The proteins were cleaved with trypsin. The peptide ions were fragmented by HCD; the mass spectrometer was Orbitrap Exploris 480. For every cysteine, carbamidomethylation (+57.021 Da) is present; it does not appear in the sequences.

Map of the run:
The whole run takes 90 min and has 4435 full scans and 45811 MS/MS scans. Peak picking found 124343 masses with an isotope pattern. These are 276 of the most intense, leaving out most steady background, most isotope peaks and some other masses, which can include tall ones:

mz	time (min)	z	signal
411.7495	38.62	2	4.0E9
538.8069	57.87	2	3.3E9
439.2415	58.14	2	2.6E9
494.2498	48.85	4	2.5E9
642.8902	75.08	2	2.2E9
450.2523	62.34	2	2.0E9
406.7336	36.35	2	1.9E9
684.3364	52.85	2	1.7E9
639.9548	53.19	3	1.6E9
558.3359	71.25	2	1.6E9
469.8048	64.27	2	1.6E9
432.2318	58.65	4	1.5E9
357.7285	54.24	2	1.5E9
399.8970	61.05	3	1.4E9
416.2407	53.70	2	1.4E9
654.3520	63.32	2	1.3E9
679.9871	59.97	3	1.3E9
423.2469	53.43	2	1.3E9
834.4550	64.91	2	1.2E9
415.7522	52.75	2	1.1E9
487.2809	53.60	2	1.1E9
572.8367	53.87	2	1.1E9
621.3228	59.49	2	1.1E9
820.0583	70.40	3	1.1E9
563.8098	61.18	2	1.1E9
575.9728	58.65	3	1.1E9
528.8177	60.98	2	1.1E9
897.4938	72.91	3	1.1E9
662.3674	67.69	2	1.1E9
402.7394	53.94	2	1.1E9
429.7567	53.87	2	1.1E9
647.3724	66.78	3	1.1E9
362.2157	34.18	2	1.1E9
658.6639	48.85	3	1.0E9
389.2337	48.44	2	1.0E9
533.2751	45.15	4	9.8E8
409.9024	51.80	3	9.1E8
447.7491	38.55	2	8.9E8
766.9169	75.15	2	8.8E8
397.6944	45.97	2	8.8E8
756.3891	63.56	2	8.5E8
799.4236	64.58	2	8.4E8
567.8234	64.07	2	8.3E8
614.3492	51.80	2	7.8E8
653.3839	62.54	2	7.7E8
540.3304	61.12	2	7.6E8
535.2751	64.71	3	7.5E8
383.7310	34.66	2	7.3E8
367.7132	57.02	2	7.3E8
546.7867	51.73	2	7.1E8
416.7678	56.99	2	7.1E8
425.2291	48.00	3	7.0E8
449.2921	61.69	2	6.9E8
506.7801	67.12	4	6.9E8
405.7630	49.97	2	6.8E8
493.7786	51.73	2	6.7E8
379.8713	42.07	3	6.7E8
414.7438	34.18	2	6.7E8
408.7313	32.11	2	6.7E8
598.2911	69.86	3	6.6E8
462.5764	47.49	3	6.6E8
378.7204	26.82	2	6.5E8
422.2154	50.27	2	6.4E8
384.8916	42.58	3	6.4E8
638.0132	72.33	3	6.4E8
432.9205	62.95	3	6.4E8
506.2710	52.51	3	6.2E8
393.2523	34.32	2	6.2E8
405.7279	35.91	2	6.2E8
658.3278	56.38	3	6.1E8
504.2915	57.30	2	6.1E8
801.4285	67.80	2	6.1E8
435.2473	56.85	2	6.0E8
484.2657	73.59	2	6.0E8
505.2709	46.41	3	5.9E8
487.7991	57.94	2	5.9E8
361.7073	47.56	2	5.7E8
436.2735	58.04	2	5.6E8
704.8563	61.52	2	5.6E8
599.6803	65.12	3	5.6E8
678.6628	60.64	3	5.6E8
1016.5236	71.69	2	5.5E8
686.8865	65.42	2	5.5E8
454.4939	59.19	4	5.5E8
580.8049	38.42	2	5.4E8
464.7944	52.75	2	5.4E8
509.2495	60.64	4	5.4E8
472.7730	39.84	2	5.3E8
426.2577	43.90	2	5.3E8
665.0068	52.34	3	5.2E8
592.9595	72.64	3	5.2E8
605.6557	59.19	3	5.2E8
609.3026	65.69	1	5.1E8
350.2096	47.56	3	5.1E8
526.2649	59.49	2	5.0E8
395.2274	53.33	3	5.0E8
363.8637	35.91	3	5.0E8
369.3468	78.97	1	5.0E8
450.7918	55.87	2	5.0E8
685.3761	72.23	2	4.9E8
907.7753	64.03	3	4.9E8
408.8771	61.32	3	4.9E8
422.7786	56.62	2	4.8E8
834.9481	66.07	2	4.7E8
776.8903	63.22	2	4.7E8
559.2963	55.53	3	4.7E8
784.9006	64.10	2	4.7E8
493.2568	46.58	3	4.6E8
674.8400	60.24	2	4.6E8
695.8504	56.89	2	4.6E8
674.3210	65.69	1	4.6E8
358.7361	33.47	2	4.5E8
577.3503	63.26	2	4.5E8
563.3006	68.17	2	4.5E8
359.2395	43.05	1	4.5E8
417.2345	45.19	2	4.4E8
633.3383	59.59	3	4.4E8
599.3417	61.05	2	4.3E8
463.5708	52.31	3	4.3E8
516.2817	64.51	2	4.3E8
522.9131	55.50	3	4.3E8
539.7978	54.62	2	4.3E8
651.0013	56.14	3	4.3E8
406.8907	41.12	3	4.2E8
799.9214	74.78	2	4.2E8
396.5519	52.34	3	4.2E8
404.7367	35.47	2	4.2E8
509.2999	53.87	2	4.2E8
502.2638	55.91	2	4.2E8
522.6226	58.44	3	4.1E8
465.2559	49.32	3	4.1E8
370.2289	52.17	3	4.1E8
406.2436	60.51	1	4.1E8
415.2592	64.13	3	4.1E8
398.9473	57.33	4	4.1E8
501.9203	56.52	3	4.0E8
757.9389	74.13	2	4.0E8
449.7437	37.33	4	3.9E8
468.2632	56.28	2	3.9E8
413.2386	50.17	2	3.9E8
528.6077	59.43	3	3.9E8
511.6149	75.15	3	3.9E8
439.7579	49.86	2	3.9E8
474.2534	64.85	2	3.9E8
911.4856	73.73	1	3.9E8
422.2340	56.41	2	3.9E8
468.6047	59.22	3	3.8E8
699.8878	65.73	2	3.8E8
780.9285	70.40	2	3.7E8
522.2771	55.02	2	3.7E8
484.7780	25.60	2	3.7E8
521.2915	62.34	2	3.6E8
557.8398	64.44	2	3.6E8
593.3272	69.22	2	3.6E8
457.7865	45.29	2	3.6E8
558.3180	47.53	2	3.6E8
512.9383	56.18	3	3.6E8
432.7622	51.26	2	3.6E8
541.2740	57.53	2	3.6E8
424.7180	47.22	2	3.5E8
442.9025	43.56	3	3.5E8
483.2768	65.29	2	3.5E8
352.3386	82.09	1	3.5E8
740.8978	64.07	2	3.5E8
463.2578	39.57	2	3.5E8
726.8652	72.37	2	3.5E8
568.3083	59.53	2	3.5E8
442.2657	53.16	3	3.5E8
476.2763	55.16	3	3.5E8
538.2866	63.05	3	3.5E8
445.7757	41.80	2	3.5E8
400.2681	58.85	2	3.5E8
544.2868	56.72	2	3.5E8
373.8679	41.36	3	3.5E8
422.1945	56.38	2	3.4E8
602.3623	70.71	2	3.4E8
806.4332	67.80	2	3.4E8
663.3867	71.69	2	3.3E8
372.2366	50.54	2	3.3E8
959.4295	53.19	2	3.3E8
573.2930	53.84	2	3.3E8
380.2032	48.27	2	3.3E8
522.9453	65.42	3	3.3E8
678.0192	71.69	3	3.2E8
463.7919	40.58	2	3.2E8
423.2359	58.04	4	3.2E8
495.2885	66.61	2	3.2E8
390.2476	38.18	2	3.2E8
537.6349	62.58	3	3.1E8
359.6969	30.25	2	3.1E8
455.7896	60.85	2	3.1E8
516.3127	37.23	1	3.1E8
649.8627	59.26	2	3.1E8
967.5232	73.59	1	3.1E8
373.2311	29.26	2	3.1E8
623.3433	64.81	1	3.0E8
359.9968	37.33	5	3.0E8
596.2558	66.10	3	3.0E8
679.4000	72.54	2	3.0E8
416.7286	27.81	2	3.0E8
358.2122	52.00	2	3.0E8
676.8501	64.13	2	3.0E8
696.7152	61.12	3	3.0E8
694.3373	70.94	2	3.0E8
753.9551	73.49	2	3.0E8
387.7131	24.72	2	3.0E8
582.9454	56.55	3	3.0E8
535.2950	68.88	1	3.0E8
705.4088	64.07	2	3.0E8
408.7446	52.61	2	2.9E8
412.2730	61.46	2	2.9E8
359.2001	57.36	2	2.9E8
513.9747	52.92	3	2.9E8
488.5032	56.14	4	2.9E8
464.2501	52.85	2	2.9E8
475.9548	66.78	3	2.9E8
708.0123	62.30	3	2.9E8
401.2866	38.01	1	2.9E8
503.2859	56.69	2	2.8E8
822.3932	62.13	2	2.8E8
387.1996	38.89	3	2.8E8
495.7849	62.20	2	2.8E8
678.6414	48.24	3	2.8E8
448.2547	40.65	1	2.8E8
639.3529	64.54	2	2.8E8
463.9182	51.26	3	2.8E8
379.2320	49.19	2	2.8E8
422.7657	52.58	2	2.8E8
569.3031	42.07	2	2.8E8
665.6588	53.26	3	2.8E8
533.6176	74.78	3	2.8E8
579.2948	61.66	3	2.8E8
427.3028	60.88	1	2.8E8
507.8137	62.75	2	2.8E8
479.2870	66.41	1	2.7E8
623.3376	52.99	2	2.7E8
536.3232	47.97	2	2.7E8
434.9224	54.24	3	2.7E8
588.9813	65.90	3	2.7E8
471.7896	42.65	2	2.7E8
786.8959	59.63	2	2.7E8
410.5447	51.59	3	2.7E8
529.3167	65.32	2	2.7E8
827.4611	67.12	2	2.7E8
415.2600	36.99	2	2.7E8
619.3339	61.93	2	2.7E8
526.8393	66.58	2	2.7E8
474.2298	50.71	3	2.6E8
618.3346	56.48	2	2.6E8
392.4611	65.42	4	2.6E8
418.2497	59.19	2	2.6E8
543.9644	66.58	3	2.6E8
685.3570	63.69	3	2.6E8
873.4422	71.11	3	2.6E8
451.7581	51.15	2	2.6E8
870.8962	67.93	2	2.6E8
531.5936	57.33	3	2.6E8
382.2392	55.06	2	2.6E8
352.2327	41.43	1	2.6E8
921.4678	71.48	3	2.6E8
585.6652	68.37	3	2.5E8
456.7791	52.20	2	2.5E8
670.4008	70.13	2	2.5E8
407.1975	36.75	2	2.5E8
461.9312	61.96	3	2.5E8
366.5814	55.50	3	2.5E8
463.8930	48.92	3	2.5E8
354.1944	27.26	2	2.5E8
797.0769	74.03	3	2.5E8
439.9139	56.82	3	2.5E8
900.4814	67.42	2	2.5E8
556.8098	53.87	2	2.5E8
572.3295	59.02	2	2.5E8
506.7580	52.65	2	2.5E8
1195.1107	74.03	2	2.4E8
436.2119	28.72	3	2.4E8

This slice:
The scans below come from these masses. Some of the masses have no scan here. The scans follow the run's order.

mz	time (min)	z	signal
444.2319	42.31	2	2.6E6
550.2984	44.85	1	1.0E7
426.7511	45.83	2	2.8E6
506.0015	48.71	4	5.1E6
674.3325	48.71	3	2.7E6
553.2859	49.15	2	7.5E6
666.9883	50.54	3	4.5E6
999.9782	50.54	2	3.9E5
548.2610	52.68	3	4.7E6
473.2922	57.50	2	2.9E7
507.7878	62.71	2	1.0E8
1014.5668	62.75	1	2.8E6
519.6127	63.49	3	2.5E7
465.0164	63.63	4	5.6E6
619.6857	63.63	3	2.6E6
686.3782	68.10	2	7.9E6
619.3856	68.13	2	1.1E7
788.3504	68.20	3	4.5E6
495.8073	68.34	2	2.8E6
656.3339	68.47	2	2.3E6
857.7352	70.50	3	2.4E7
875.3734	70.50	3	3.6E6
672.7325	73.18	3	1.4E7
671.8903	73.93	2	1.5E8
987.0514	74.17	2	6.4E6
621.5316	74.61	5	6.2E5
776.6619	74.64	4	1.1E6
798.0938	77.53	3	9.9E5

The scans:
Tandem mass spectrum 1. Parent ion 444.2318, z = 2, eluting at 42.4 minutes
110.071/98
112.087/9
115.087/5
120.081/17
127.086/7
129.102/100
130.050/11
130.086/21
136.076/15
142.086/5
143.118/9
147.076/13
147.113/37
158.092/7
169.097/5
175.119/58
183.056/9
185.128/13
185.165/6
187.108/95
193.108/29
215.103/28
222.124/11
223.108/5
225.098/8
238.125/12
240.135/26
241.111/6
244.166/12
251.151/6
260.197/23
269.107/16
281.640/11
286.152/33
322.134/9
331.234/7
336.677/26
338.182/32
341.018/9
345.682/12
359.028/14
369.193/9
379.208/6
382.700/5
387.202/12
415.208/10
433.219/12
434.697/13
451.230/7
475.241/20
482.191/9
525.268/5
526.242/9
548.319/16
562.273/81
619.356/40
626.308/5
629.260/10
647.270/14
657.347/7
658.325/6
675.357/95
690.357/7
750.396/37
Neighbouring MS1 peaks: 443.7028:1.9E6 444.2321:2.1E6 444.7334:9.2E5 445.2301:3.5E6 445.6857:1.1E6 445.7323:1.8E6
Peaks accounted for: imm H = 110.071; imm R-NH3 = 112.087; imm Y = 136.076; y1-NH3 = 158.092; y1 = 175.119; a2 = 241.111; b2 = 269.107; b3-H2O = 322.134; y4 = 548.319; y5 = 619.356; y6 = 750.396
Possible peptides:
1. HMAPYLR	95%

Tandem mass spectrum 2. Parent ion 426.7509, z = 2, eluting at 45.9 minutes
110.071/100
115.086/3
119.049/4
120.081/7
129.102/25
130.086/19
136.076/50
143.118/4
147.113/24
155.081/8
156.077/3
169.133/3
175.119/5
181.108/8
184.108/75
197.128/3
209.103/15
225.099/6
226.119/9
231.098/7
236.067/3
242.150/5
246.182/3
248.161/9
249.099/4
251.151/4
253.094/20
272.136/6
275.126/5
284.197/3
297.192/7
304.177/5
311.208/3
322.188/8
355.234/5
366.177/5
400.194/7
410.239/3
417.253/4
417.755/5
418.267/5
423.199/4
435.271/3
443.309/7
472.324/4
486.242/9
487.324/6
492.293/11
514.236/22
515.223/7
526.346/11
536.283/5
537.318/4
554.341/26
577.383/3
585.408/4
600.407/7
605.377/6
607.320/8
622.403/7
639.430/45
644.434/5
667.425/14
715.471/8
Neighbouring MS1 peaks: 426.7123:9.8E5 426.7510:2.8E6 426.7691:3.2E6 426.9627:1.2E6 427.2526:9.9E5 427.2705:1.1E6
Peaks accounted for: imm H = 110.071; y1-H2O = 129.102; y1-NH3 = 130.086; y1 = 147.113; a2 = 225.099; GIA internal = 242.150; y2 = 246.182; b2 = 253.094; IGI internal = 284.197; IGIA internal = 355.234; b3 = 366.177; b4 = 423.199; y5 = 487.324; b5 = 536.283; y6 = 600.407; b6 = 607.320
Possible peptides:
1. DHIGIAVK	98%

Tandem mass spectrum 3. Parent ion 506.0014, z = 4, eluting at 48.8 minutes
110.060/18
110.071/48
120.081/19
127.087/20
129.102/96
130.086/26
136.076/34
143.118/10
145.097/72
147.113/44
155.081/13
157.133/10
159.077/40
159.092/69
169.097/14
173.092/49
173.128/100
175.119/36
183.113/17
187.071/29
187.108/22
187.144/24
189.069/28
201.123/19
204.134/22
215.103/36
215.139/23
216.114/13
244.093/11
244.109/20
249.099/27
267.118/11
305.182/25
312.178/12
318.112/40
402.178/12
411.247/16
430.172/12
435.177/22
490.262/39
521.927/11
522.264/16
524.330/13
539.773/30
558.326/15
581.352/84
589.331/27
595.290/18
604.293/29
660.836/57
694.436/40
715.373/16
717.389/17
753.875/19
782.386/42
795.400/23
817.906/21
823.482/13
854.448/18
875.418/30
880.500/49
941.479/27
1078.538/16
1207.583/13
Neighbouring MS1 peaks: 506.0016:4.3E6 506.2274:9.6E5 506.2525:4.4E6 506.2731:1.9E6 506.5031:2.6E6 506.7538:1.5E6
Peaks accounted for: imm H = 110.071; y1-H2O = 129.102; y1-NH3 = 130.086; a2 = 145.097; y1 = 147.113; b2-H2O = 155.081; TG internal = 159.077; imm W = 159.092; b2 = 173.092; TV-CO internal = 173.128; TV-H2O internal = 183.113; DA internal = 187.071; y2-NH3 = 187.108; TV internal = 201.123; y2 = 204.134; VD internal = 215.103; GW-CO internal = 216.114; DAG internal = 244.093; GW internal = 244.109; y3 = 305.182; DAGW internal = 430.172; y5 = 490.262; y14+++ = 521.927; y14+++ isotope = 522.264; y10++ = 539.773; y6 = 589.331; y11-H2O++ = 595.290; y11++ = 604.293; y12++ = 660.836; y7 = 717.389; y13++ = 753.875; y14++ = 782.386; y15++ = 817.906; y8 = 854.448; y16++ = 875.418; y9 = 941.479; y10 = 1078.538; y11 = 1207.583
Possible peptides:
1. ATVDAGWIEHSHQVGQTGK	99%

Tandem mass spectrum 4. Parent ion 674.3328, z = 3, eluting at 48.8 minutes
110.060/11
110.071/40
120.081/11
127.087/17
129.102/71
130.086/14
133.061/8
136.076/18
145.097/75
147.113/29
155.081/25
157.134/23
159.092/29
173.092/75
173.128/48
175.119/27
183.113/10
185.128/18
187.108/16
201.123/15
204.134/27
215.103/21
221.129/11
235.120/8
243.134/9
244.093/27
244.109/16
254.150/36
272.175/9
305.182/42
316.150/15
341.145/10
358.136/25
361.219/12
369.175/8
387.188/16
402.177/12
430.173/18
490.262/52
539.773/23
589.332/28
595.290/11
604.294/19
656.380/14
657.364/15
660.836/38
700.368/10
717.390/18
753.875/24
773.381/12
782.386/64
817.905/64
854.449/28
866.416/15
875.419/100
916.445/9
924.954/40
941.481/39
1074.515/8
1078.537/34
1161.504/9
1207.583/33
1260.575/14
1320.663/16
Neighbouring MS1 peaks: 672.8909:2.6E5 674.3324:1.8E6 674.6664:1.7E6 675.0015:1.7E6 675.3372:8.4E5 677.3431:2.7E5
Same neutral mass as scan 3, at another charge and at about the same time. The peaks in common include scan 3's y10++, y11, y11++, y12++, y13++, y14++, y15++ and y16++.
Peaks accounted for: imm H = 110.071; y1-H2O = 129.102; y1-NH3 = 130.086; a2 = 145.097; y1 = 147.113; b2-H2O = 155.081; imm W = 159.092; b2 = 173.092; TV-CO internal = 173.128; TV-H2O internal = 183.113; y2-NH3 = 187.108; TV internal = 201.123; y2 = 204.134; VD internal = 215.103; IE internal = 243.134; DAG internal = 244.093; GW internal = 244.109; b3-H2O = 254.150; y3 = 305.182; TVD internal = 316.150; b4-H2O = 369.175; b4 = 387.188; DAGW internal = 430.173; y5 = 490.262; y10++ = 539.773; y6 = 589.332; y11-H2O++ = 595.290; y11++ = 604.294; y12++ = 660.836; y7-NH3 = 700.368; y7 = 717.390; y13++ = 753.875; y14-H2O++ = 773.381; y14++ = 782.386; y15++ = 817.905; y8 = 854.449; y16-H2O++ = 866.416; y16++ = 875.419; y17-NH3++ = 916.445; y17++ = 924.954; y9 = 941.481; y10 = 1078.537; y11 = 1207.583; y12 = 1320.663
Possible peptides:
1. ATVDAGWIEHSHQVGQTGK	99%

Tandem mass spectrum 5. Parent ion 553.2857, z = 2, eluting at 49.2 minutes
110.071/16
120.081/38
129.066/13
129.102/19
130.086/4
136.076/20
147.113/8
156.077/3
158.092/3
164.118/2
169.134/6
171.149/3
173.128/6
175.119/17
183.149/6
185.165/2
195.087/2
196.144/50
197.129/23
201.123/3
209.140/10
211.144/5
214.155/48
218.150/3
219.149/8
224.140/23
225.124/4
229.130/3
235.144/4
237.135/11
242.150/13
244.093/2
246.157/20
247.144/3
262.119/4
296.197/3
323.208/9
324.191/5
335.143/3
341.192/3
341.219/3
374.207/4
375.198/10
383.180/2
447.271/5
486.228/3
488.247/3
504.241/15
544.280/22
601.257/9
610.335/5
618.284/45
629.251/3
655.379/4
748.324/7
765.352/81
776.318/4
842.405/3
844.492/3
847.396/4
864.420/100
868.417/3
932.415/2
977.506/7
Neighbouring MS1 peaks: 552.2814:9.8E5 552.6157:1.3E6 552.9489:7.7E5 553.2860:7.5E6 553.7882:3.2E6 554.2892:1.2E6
Peaks accounted for: imm F = 120.081; y1-NH3 = 158.092; y1 = 175.119; a2 = 214.155; VF-CO internal = 219.149; b2-H2O = 224.140; b2-NH3 = 225.124; y2-NH3 = 229.130; b2 = 242.150; NE internal = 244.093; y2 = 246.157; VF internal = 247.144; FN internal = 262.119; b3-H2O = 323.208; b3-NH3 = 324.191; b3 = 341.219; y3 = 375.198; y6++ = 383.180; y4-H2O = 486.228; y4 = 504.241; precursor-H2O++ = 544.280; y5-NH3 = 601.257; y5 = 618.284; y6-NH3 = 748.324; y6 = 765.352; b7-H2O = 842.405; y7-NH3 = 847.396; y7 = 864.420; y8 = 977.506
Possible peptides:
1. QIVFNEEAR	99%

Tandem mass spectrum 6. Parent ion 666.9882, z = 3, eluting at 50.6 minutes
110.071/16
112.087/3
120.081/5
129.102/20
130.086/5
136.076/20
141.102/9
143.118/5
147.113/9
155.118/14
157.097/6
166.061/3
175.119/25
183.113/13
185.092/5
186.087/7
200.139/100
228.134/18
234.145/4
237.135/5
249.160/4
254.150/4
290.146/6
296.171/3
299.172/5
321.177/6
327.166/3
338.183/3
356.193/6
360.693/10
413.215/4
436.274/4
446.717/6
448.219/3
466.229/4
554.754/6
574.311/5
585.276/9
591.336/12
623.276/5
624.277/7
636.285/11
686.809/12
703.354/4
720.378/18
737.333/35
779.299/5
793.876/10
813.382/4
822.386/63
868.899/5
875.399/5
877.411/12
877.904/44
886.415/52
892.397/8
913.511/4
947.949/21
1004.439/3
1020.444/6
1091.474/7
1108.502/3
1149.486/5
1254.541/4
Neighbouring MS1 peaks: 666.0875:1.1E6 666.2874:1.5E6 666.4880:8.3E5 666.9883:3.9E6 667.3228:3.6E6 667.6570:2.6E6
Peaks accounted for: imm R-NH3 = 112.087; imm Y = 136.076; y1 = 175.119; QG internal = 186.087; a2 = 200.139; b2 = 228.134; y4++ = 296.171; IQG internal = 299.172; b3-H2O = 338.183; b3 = 356.193; y5++ = 360.693; b4 = 413.215; y7++ = 446.717; y9++ = 554.754; y4-NH3 = 574.311; y4 = 591.336; y10++ = 636.285; y11++ = 686.809; y5-NH3 = 703.354; y5 = 720.378; y12++ = 737.333; y13++ = 793.876; y14-H2O++ = 813.382; y14++ = 822.386; y7-NH3 = 875.399; y15-H2O++ = 877.411; y15-NH3++ = 877.904; y15++ = 886.415; y8-NH3 = 1004.439; y9-NH3 = 1091.474; y9 = 1108.502; y10-NH3 = 1254.541
Possible peptides:
1. NIQGITTYSEGDEPYRR	99%

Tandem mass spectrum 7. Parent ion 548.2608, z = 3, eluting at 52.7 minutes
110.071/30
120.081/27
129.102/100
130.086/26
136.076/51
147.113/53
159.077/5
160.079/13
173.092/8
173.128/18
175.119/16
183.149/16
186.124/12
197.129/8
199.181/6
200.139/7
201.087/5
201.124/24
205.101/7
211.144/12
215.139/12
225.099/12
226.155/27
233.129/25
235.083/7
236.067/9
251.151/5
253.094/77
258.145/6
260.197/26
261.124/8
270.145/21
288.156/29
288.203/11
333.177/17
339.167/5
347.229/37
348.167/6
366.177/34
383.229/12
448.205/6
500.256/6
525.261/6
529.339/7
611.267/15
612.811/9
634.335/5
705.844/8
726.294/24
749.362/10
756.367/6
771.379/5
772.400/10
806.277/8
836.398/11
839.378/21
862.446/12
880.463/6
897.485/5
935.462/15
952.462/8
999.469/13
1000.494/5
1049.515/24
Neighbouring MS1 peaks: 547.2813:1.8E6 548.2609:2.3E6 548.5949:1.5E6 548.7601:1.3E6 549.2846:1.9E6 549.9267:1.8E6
Peaks accounted for: imm H = 110.071; y1 = 175.119; y3-H2O++ = 186.124; a2 = 205.101; y6-H2O++ = 366.177; y8++ = 500.256; y11++ = 612.811; y5 = 634.335; y13++ = 705.844; y6 = 749.362; y14++ = 756.367; y7 = 862.446
Possible peptides:
1. MTGEGPAHLDMNITR	90%

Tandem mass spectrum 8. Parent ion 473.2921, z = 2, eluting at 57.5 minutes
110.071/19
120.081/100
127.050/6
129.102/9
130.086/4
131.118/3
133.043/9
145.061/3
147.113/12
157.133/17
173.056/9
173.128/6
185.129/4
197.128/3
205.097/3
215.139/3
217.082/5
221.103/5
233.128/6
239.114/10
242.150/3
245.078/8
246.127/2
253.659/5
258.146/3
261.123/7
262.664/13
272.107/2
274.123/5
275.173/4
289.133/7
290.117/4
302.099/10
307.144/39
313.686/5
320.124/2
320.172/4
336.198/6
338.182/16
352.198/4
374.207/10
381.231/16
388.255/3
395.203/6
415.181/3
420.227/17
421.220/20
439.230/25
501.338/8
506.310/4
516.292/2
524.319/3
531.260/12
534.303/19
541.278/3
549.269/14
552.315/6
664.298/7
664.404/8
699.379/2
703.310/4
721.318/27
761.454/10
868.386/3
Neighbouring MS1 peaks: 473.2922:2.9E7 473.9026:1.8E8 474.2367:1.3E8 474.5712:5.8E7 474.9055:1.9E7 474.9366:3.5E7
Peaks accounted for: y1-H2O = 129.102; y1-NH3 = 130.086; y1 = 147.113; a2 = 157.133; b2 = 185.129; y2-NH3 = 258.146; y2 = 275.173; y6++ = 381.231; y3 = 388.255; y4 = 501.338; y5 = 664.404; y6 = 761.454
Possible peptides:
1. ALPYLIQK	90%
Probably co-isolated: SLHTLFGDELCK, charge 3, m/z 473.90; its peaks: y2 = 307.144; b3 = 338.182; y3 = 420.227; b4 = 439.230; y4 = 549.269; b5 = 552.315; y5 = 664.298; b6 = 699.379; y6 = 721.318; y7 = 868.386

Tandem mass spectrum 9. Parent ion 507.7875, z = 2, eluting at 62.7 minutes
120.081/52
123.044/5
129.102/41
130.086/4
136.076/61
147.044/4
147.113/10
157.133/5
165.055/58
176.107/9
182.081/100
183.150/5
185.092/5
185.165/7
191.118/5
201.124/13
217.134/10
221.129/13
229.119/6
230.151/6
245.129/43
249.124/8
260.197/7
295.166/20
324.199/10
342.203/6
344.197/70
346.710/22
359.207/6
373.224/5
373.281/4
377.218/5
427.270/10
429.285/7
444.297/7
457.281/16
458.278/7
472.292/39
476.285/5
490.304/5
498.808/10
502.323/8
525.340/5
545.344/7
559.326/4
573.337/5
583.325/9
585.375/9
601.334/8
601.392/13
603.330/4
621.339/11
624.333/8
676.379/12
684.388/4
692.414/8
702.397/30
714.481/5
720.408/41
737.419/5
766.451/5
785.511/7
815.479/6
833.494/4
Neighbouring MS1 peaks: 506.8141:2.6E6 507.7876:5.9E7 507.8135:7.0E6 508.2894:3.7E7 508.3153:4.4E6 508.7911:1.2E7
Peaks accounted for: imm F = 120.081; imm Y = 136.076; y1 = 182.081; a2 = 221.129; b2 = 249.124; y2 = 295.166; PFV internal = 344.197; b3-H2O = 359.207; KPF internal = 373.224; b3 = 377.218; PFVI internal = 457.281; KPFV internal = 472.292; b5-H2O = 603.330; b5 = 621.339; a6 = 692.414; b6-H2O = 702.397; b6 = 720.408; y6 = 766.451; b7-H2O = 815.479; b7 = 833.494
Possible peptides:
1. FTKPFVIY	98%

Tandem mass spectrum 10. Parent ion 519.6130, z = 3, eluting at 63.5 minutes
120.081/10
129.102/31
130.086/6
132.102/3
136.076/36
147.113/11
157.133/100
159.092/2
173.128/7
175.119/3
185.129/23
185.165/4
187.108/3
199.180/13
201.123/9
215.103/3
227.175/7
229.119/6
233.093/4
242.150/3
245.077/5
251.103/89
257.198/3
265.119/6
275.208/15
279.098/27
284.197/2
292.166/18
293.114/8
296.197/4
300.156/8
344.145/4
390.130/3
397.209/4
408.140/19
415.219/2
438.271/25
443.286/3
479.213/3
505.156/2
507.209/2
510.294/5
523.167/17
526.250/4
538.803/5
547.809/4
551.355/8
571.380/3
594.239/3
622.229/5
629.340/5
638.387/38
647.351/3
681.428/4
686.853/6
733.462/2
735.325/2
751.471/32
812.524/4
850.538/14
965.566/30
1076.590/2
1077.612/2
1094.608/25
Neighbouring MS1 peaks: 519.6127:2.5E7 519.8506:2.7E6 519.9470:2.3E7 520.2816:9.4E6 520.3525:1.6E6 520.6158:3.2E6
Peaks accounted for: y1-H2O = 129.102; y1-NH3 = 130.086; imm Y = 136.076; y1 = 147.113; a2 = 157.133; LS-CO internal = 173.128; b2 = 185.129; DV-CO internal = 187.108; LS internal = 201.123; DV internal = 215.103; LD internal = 229.119; ED internal = 245.077; DY-CO internal = 251.103; y2-H2O = 257.198; YE-CO internal = 265.119; y2 = 275.208; DY internal = 279.098; YK internal = 292.166; YE internal = 293.114; b3 = 300.156; EDV internal = 344.145; DYE-H2O internal = 390.130; DYE internal = 408.140; DVLS internal = 415.219; y3 = 438.271; YEDV internal = 507.209; DYED internal = 523.167; y9-H2O++ = 538.803; y9++ = 547.809; y4 = 551.355; y10++ = 629.340; y5 = 638.387; y11++ = 686.853; y6-H2O = 733.462; y6 = 751.471; y7 = 850.538; y8 = 965.566; y9-H2O = 1076.590; y9 = 1094.608
Possible peptides:
1. ALDYEDVLSIYKK	99%

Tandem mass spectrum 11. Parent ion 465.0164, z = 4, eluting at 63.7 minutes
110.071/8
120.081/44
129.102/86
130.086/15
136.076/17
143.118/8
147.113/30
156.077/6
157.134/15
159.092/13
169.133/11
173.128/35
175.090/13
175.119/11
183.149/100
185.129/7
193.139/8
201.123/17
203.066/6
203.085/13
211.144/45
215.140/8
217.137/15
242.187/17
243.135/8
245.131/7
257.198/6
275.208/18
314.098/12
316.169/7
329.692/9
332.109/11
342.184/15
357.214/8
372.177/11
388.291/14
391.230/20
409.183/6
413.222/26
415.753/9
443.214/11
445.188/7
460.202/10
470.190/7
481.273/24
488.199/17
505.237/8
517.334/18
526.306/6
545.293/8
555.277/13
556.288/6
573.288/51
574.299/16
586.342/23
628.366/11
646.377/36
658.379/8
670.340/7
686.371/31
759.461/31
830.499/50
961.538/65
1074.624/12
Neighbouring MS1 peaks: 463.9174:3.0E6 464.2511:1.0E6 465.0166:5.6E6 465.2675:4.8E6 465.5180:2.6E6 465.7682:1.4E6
Peaks accounted for: y1-H2O = 129.102; y1-NH3 = 130.086; y1 = 147.113; AI-CO internal = 157.134; MA-CO internal = 175.090; LP-CO internal = 183.149; AI internal = 185.129; DS internal = 203.066; MA internal = 203.085; LP internal = 211.144; EL-CO internal = 215.140; IM-CO internal = 217.137; b2 = 242.187; EL internal = 243.135; IM internal = 245.131; y2-H2O = 257.198; y2 = 275.208; DSE-H2O internal = 314.098; IMA internal = 316.169; DSE internal = 332.109; PIM internal = 342.184; b3 = 357.214; IEE internal = 372.177; y3 = 388.291; y10+++ = 391.230; PIMA internal = 413.222; y7++ = 415.753; AIEE internal = 443.214; KDSE internal = 460.202; y8++ = 481.273; y4 = 517.334; PIMAI internal = 526.306; a5 = 545.293; b5-H2O = 555.277; b5 = 573.288; y10++ = 586.342; y5-H2O = 628.366; y5 = 646.377; a6 = 658.379; b6 = 686.371; y6 = 759.461; y7 = 830.499; y8 = 961.538; y9 = 1074.624
Possible peptides:
1. LKDSELPIMAIEELKK	99%

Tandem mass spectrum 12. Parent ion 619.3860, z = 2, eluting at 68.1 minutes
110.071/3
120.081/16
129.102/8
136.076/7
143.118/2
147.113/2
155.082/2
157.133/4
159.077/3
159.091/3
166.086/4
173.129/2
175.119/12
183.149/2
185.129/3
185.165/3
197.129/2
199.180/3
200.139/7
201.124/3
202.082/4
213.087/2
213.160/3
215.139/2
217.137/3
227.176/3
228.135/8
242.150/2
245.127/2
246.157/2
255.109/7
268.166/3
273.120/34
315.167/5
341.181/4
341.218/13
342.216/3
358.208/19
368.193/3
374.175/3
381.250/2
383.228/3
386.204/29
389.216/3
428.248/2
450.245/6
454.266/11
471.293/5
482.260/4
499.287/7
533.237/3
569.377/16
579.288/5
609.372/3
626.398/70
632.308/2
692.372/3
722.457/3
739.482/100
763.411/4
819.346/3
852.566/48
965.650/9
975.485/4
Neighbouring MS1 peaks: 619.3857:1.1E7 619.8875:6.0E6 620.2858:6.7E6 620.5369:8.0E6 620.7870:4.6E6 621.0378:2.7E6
Peaks accounted for: GP internal = 155.082; LA-CO internal = 157.133; b2 = 159.077; y1 = 175.119; LA internal = 185.129; LI-CO internal = 199.180; NL-CO internal = 200.139; SN internal = 202.082; LI internal = 227.176; NL internal = 228.135; a3 = 245.127; y2 = 246.157; b3-H2O = 255.109; LGP internal = 268.166; b3 = 273.120; SNL internal = 315.167; NLI internal = 341.218; y3-NH3 = 342.216; a4 = 358.208; b4-H2O = 368.193; ILGP internal = 381.250; b4 = 386.204; SNLI internal = 428.248; a5 = 471.293; b5-NH3 = 482.260; b5 = 499.287; y5 = 569.377; y6-NH3 = 609.372; y6 = 626.398; y7-NH3 = 722.457; y7 = 739.482; y8 = 852.566; y9 = 965.650
Possible peptides:
1. ASNLILGPILAR	99%

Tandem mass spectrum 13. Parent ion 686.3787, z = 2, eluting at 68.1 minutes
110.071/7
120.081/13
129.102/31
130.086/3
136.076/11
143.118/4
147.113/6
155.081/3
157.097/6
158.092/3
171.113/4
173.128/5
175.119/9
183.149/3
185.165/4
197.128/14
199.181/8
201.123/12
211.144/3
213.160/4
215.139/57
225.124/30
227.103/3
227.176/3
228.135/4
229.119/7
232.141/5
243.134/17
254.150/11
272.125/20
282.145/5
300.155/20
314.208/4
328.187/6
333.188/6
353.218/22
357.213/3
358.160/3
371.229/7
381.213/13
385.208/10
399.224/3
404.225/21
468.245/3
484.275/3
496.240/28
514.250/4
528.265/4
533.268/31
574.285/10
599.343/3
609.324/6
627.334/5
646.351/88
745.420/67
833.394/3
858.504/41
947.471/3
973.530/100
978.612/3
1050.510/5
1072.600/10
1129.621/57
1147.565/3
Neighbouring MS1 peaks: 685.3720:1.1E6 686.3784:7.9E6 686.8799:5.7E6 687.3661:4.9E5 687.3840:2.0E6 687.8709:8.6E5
Peaks accounted for: GV-CO internal = 129.102; LG-CO internal = 143.118; GV internal = 157.097; y1-NH3 = 158.092; LG internal = 171.113; y1 = 175.119; LV-CO internal = 185.165; DL-CO internal = 201.123; LV internal = 213.160; a2 = 215.139; b2-H2O = 225.124; DL internal = 229.119; y2 = 232.141; b2 = 243.134; GVD internal = 272.125; b3-H2O = 282.145; b3 = 300.155; VDL internal = 328.187; y3 = 333.188; a4 = 371.229; b4-H2O = 381.213; LGVD internal = 385.208; b4 = 399.224; y4 = 404.225; b5-H2O = 496.240; b5 = 514.250; y5 = 533.268; a6 = 599.343; b6-H2O = 609.324; b6 = 627.334; y6 = 646.351; y7 = 745.420; y8 = 858.504; y9 = 973.530; y10 = 1072.600; y11 = 1129.621
Possible peptides:
1. ELGVDLVIEATGR	99%

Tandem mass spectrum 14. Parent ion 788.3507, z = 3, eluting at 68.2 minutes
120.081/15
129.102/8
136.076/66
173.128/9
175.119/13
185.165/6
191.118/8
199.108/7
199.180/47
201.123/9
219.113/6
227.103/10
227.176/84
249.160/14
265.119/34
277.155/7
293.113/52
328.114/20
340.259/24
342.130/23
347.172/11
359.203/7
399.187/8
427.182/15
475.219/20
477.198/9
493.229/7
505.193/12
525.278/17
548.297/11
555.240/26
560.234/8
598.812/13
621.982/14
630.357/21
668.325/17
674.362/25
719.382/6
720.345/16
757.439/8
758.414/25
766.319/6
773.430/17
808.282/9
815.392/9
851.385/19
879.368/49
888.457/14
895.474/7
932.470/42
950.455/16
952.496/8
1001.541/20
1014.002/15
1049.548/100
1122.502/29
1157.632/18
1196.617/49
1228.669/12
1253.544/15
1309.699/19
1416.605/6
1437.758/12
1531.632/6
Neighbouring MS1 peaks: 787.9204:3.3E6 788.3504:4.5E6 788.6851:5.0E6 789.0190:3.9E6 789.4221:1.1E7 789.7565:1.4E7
Peaks accounted for: imm Y = 136.076; y1 = 175.119; a2 = 265.119; b2 = 293.113; PED internal = 342.130; b4-H2O = 475.219; b4 = 493.229; PEDY internal = 505.193; y4 = 548.297; y6 = 720.345; y13++ = 766.319; y7 = 851.385; y15++ = 879.368; y8 = 950.455; y10 = 1122.502; y11 = 1253.544; y12 = 1416.605; y13 = 1531.632
Possible peptides:
1. YEISIPEDYMGDVMGDMNKR	99%

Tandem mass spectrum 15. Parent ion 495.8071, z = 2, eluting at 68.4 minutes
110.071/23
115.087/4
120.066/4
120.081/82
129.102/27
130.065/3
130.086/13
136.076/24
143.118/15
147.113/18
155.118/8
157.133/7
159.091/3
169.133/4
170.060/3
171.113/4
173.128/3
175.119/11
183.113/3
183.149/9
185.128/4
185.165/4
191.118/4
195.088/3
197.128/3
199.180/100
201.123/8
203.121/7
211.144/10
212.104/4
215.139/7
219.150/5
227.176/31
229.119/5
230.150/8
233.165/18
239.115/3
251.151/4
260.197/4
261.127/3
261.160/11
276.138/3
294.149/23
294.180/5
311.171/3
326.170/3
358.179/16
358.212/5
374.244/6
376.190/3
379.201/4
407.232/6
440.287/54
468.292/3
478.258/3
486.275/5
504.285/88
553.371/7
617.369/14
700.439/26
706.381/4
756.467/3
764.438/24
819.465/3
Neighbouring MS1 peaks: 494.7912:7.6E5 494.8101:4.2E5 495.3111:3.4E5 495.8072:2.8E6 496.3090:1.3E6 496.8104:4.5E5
Peaks accounted for: imm F = 120.081; y1-H2O = 129.102; y1-NH3 = 130.086; y1 = 147.113; LP-CO internal = 183.149; a2 = 199.180; LP internal = 211.144; b2 = 227.176; y2-CH4SO = 230.150; IF-CO internal = 233.165; LM[Oxidation] internal = 261.127; IF internal = 261.160; y2-H2O = 276.138; y2 = 294.149; PLM[Oxidation] internal = 358.179; FLP internal = 358.212; b3 = 374.244; y3 = 407.232; y4-CH4SO = 440.287; y4-H2O = 486.275; y4 = 504.285; y5-CH4SO = 553.371; y5 = 617.369; y6-CH4SO = 700.439; y6 = 764.438
Possible peptides:
1. LIFLPLM[Oxidation]K	99%

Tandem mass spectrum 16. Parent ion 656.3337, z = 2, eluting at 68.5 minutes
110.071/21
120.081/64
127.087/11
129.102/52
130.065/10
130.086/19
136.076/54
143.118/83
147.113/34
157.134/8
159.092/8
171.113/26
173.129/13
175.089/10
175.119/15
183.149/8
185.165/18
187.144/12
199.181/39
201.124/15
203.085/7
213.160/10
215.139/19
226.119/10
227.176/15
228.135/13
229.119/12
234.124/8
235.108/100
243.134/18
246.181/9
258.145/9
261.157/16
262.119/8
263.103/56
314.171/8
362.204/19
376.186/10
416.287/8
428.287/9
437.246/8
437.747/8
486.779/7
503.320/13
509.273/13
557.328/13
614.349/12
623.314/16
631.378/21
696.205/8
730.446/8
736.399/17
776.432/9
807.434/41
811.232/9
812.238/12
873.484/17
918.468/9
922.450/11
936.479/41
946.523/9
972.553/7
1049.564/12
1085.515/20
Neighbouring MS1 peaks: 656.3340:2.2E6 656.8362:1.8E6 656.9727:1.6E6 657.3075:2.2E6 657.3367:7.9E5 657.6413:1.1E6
Peaks accounted for: imm F = 120.081; y1-H2O = 129.102; y1-NH3 = 130.086; y1 = 147.113; a2 = 235.108; y2 = 261.157; b2 = 263.103; IEA internal = 314.171; y3 = 362.204; b3 = 376.186; y4 = 509.273; y5 = 623.314; y6 = 736.399; y7 = 807.434; y8-H2O = 918.468; y8 = 936.479; y9 = 1049.564
Possible peptides:
1. DFIEALNFTNK	99%

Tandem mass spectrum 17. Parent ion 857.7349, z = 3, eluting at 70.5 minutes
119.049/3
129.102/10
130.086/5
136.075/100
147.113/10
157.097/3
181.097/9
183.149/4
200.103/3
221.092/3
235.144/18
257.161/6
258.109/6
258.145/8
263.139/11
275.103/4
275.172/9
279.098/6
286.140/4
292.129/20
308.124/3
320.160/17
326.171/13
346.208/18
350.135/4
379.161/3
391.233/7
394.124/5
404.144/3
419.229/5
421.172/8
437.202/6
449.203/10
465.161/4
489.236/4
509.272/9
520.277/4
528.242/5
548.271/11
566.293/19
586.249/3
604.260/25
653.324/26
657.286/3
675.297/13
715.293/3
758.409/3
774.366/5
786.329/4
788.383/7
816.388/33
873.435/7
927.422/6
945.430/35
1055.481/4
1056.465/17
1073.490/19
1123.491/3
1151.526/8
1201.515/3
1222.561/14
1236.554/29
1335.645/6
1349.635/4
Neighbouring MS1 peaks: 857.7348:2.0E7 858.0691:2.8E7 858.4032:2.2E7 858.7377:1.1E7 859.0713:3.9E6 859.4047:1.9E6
Peaks accounted for: y1-H2O = 129.102; y1-NH3 = 130.086; imm Y = 136.075; y1 = 147.113; GV internal = 157.097; AQ internal = 200.103; YG internal = 221.092; a2 = 235.144; y2-H2O = 257.161; QE internal = 258.109; y2-NH3 = 258.145; b2 = 263.139; y2 = 275.172; DY internal = 279.098; GVE internal = 286.140; YQ internal = 292.129; YSG internal = 308.124; b3 = 320.160; VEP internal = 326.171; y3 = 346.208; YDA internal = 350.135; SGYA internal = 379.161; a4 = 391.233; DYD internal = 394.124; b4 = 419.229; YQE internal = 421.172; YGVE internal = 449.203; DYDA internal = 465.161; PLDY internal = 489.236; y4 = 509.272; a5 = 520.277; y9-H2O++ = 528.242; b5 = 548.271; y5 = 566.293; PLDYD internal = 604.260; y6 = 653.324; PLDYDA internal = 675.297; b7 = 758.409; y7 = 816.388; b8 = 873.435; y8-H2O = 927.422; y8 = 945.430; y9-H2O = 1055.481; y9-NH3 = 1056.465; y9 = 1073.490; b10 = 1151.526; b11 = 1222.561; y10 = 1236.554; b12 = 1335.645; y11 = 1349.635
Possible peptides:
1. VYGVEPLDYDAIYQEYSGYAQK	99%

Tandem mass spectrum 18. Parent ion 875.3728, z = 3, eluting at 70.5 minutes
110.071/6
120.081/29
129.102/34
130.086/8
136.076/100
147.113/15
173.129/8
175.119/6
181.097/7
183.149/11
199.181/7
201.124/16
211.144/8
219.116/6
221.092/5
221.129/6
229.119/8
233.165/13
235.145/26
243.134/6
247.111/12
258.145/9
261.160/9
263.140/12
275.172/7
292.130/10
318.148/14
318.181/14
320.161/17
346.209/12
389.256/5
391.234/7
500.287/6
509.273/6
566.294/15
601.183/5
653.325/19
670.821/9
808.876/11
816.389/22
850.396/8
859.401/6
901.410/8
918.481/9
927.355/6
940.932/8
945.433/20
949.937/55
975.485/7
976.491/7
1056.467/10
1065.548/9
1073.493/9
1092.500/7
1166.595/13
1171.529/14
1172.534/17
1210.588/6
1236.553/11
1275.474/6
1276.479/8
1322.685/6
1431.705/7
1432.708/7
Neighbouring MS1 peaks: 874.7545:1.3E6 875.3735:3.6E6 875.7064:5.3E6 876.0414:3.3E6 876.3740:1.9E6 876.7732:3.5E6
Relative to scan 17, this peptide measures about 52.91 Da heavier. The peaks in common include that scan's y3, y4, y5, y6, y7, y8, y9 and y10. Moved by the same mass: scan 17's b5 to 601.183, b11 to 1275.474.
Peaks accounted for: y1-H2O = 129.102; y1-NH3 = 130.086; imm Y = 136.076; y1 = 147.113; PL-CO internal = 183.149; LD-CO internal = 201.124; PL internal = 211.144; YG internal = 221.092; LD internal = 229.119; a2 = 235.145; y2-NH3 = 258.145; b2 = 263.140; y2 = 275.172; YQ internal = 292.130; b3 = 320.161; y3 = 346.209; y4 = 509.273; y5 = 566.294; b5 = 601.183; y6 = 653.325; y7 = 816.389; y8 = 945.433; y9-NH3 = 1056.467; y9 = 1073.493; y10 = 1236.553; b11 = 1275.474; b11 isotope = 1276.479
Possible peptides:
1. VYGVEPLDYDAIYQEYSGYAQK with an iron(III) ion in place of three protons (+52.911 Da); the site is not settled	90%

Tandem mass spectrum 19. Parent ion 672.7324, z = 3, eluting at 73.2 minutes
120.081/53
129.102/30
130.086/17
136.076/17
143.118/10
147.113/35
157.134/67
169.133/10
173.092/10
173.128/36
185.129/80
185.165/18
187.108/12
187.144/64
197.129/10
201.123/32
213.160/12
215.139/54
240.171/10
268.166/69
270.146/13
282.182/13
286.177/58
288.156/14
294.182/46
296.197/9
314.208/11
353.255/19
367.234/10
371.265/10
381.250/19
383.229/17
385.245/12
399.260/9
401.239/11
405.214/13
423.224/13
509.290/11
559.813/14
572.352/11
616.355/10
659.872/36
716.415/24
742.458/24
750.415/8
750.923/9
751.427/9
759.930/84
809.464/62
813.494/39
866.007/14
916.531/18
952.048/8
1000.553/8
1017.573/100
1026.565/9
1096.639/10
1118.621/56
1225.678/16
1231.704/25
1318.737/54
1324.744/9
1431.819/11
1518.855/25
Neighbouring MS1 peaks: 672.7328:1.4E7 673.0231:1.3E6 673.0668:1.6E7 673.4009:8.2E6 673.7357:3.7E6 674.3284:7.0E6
Peaks accounted for: imm F = 120.081; y1-H2O = 129.102; y1-NH3 = 130.086; y1 = 147.113; a2 = 157.134; AT internal = 173.092; SL-CO internal = 173.128; b2 = 185.129; LV-CO internal = 185.165; VS internal = 187.108; TL-CO internal = 187.144; TL-H2O internal = 197.129; SL internal = 201.123; LV internal = 213.160; TL internal = 215.139; b3-H2O = 268.166; SLS-H2O internal = 270.146; b3 = 286.177; SLS internal = 288.156; y2 = 294.182; TLV-H2O internal = 296.197; TLV internal = 314.208; a4 = 371.265; b4-H2O = 381.250; ATLV internal = 385.245; b4 = 399.260; TLVS internal = 401.239; y3-H2O = 405.214; y3 = 423.224; y8++ = 509.290; y9++ = 559.813; y10++ = 616.355; y11++ = 659.872; y12++ = 716.415; y13-H2O++ = 750.923; y13-H2O++ isotope = 751.427; y13++ = 759.930; y14++ = 809.464; y15++ = 866.007; y16++ = 916.531; y17++ = 952.048; y8-NH3 = 1000.553; y8 = 1017.573; y9 = 1118.621; y10 = 1231.704; y11 = 1318.737; y12 = 1431.819; y13 = 1518.855
Possible peptides:
1. IATLVSLSLTPLRIDEFK	99%

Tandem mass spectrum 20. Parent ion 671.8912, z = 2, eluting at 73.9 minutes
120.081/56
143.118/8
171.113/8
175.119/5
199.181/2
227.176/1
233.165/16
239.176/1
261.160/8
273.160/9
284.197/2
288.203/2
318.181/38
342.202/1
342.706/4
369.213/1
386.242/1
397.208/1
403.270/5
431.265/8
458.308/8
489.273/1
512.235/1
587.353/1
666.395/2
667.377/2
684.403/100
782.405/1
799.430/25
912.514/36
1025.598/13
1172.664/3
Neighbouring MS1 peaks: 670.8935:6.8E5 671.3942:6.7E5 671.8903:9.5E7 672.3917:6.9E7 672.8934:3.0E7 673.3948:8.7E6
Peaks accounted for: imm F = 120.081; a2 = 143.118; b2 = 171.113; II-CO internal = 199.181; II internal = 227.176; LF-CO internal = 233.165; LF internal = 261.160; y2 = 288.203; b3 = 318.181; IID internal = 342.202; y6++ = 342.706; PEGI internal = 397.208; a4 = 403.270; b4 = 431.265; y4 = 458.308; FIID internal = 489.273; y5 = 587.353; y6-H2O = 666.395; y6-NH3 = 667.377; y6 = 684.403; y7-NH3 = 782.405; y7 = 799.430; y8 = 912.514; y9 = 1025.598; y10 = 1172.664
Possible peptides:
1. GLFIIDPEGIVR[Methyl]	30%
2. GLFIIDPE[Methyl]GIVR	30%
Too few site-determining ions to place the modification firmly.

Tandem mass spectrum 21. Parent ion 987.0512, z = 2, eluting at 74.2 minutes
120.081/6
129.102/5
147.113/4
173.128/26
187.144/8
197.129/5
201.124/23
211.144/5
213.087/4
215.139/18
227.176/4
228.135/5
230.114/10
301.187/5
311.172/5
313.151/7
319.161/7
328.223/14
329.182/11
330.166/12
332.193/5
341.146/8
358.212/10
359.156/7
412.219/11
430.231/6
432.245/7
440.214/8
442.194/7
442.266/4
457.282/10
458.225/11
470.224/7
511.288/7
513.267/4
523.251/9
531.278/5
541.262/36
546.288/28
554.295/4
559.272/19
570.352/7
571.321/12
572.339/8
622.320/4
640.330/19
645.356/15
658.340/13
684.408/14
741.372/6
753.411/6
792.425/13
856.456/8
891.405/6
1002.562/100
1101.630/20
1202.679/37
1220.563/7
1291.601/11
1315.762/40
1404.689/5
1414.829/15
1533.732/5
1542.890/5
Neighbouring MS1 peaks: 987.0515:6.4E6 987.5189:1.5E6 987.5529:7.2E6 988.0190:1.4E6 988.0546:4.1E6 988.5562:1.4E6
Peaks accounted for: imm F = 120.081; y1-H2O = 129.102; y1 = 147.113; a2 = 173.128; IT-CO internal = 187.144; VP internal = 197.129; b2 = 201.124; PL internal = 211.144; IT internal = 215.139; NI internal = 228.135; TGA internal = 230.114; y3 = 319.161; TGAV internal = 329.182; b3 = 330.166; PLF internal = 358.212; ETGA internal = 359.156; y4 = 432.245; VPLF internal = 457.282; b5-H2O = 470.224; a6 = 531.278; b6-H2O = 541.262; y5 = 546.288; b6 = 559.272; PLFVN internal = 571.321; b7-H2O = 640.330; y6 = 645.356; b7 = 658.340; PLFVNI internal = 684.408; b8-H2O = 753.411; y7 = 792.425; y9 = 1002.562; y10 = 1101.630; y11 = 1202.679; y12 = 1315.762; y13 = 1414.829; y15 = 1542.890
Possible peptides:
1. TVETGAVITVPLFVNIGDK	99%

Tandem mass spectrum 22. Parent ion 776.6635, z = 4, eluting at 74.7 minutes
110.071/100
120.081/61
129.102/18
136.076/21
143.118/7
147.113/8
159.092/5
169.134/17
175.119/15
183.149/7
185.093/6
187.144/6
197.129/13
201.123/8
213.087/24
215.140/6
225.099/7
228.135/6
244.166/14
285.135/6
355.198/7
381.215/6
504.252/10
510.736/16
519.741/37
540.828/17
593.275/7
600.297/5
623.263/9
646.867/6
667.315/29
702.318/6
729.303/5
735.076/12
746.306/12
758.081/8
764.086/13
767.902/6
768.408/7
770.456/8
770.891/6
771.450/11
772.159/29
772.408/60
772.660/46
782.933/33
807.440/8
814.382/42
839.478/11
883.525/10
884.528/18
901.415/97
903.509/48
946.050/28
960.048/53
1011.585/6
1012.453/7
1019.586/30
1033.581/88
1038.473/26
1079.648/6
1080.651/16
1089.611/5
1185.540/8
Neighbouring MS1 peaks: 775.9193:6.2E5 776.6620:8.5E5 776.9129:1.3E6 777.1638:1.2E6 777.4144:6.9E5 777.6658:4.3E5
Peaks accounted for: imm H = 110.071; imm F = 120.081; imm Y = 136.076; y1 = 175.119; a2 = 187.144; b2-H2O = 197.129; b2 = 215.140; HS internal = 225.099; FH internal = 285.135; y4 = 504.252; y8-H2O++ = 510.736; y8++ = 519.741; y9++ = 593.275; y5 = 667.315; b19+++ = 735.076; b20+++ = 764.086; precursor-H2O++++ = 772.159; precursor-NH3++++ = 772.408; precursor-NH3++++ isotope = 772.660; b13++ = 782.933; y6 = 814.382; b14++ = 839.478; y7 = 901.415; b16++ = 903.509; b17++ = 960.048; b18++ = 1033.581; y8 = 1038.473; y9 = 1185.540
Possible peptides:
1. LTEPHRLARYVLDLAGLFHSFYNSQR	90%

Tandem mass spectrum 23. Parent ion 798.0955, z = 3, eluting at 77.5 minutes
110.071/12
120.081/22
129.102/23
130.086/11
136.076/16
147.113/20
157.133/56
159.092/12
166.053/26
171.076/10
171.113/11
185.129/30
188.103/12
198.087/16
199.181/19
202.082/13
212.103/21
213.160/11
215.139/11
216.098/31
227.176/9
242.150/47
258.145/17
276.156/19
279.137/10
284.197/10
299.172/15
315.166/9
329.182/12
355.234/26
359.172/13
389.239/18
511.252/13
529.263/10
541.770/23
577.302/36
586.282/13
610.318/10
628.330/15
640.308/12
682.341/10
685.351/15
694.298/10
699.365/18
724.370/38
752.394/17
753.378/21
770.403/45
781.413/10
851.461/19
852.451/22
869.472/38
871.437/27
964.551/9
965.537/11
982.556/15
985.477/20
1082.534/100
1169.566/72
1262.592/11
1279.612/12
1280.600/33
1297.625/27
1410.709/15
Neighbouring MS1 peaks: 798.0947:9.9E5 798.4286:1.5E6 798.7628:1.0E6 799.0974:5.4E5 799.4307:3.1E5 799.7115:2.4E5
Peaks accounted for: imm F = 120.081; y1-H2O = 129.102; y1-NH3 = 130.086; y1 = 147.113; a2 = 157.133; VA internal = 171.113; b2 = 185.129; NT-CO internal = 188.103; NT-H2O internal = 198.087; LI-CO internal = 199.181; PN internal = 212.103; VL internal = 213.160; NT internal = 216.098; LI internal = 227.176; IQ internal = 242.150; y2-H2O = 258.145; y2 = 276.156; AVL internal = 284.197; b3 = 299.172; LNT internal = 329.182; LIQ internal = 355.234; PNF internal = 359.172; y3 = 389.239; b5-H2O = 511.252; b5 = 529.263; y9++ = 541.770; y5 = 577.302; b6-H2O = 610.318; b6 = 628.330; y11-H2O++ = 640.308; b7-NH3 = 682.341; PNFFGM internal = 694.298; b7 = 699.365; y6 = 724.370; b8-H2O = 752.394; b8-NH3 = 753.378; b8 = 770.403; b9-H2O = 851.461; b9-NH3 = 852.451; b9 = 869.472; y7 = 871.437; b10-H2O = 964.551; b10-NH3 = 965.537; b10 = 982.556; y8 = 985.477; y9 = 1082.534; y10 = 1169.566; y11-H2O = 1279.612; y11-NH3 = 1280.600; y11 = 1297.625; y12 = 1410.709
Possible peptides:
1. ALNTEVAAVLIQSPNFFGMIEK	90%

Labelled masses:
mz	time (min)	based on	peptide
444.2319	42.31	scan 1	HMAPYLR
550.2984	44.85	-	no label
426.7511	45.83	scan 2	DHIGIAVK
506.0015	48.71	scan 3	ATVDAGWIEHSHQVGQTGK
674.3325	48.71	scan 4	ATVDAGWIEHSHQVGQTGK
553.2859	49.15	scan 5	QIVFNEEAR
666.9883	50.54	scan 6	NIQGITTYSEGDEPYRR
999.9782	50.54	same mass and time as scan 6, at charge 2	NIQGITTYSEGDEPYRR
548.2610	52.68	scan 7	MTGEGPAHLDMNITR
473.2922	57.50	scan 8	ALPYLIQK
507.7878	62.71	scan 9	FTKPFVIY
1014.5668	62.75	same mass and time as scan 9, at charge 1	FTKPFVIY
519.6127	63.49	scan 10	ALDYEDVLSIYKK
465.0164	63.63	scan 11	LKDSELPIMAIEELKK
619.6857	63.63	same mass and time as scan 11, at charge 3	LKDSELPIMAIEELKK
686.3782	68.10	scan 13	ELGVDLVIEATGR
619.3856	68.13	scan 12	ASNLILGPILAR
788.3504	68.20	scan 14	YEISIPEDYMGDVMGDMNKR
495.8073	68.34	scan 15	LIFLPLM[Oxidation]K
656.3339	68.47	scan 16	DFIEALNFTNK
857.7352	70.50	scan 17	VYGVEPLDYDAIYQEYSGYAQK
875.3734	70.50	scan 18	VYGVEPLDYDAIYQEYSGYAQK with an iron(III) ion in place of three protons (+52.911 Da); the site is not settled
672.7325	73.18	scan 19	IATLVSLSLTPLRIDEFK
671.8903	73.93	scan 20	GLFIIDPEGIVR[Methyl] (only a guess)
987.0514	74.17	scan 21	TVETGAVITVPLFVNIGDK
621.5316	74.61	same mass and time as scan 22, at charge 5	LTEPHRLARYVLDLAGLFHSFYNSQR
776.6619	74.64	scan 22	LTEPHRLARYVLDLAGLFHSFYNSQR
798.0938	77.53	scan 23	ALNTEVAAVLIQSPNFFGMIEK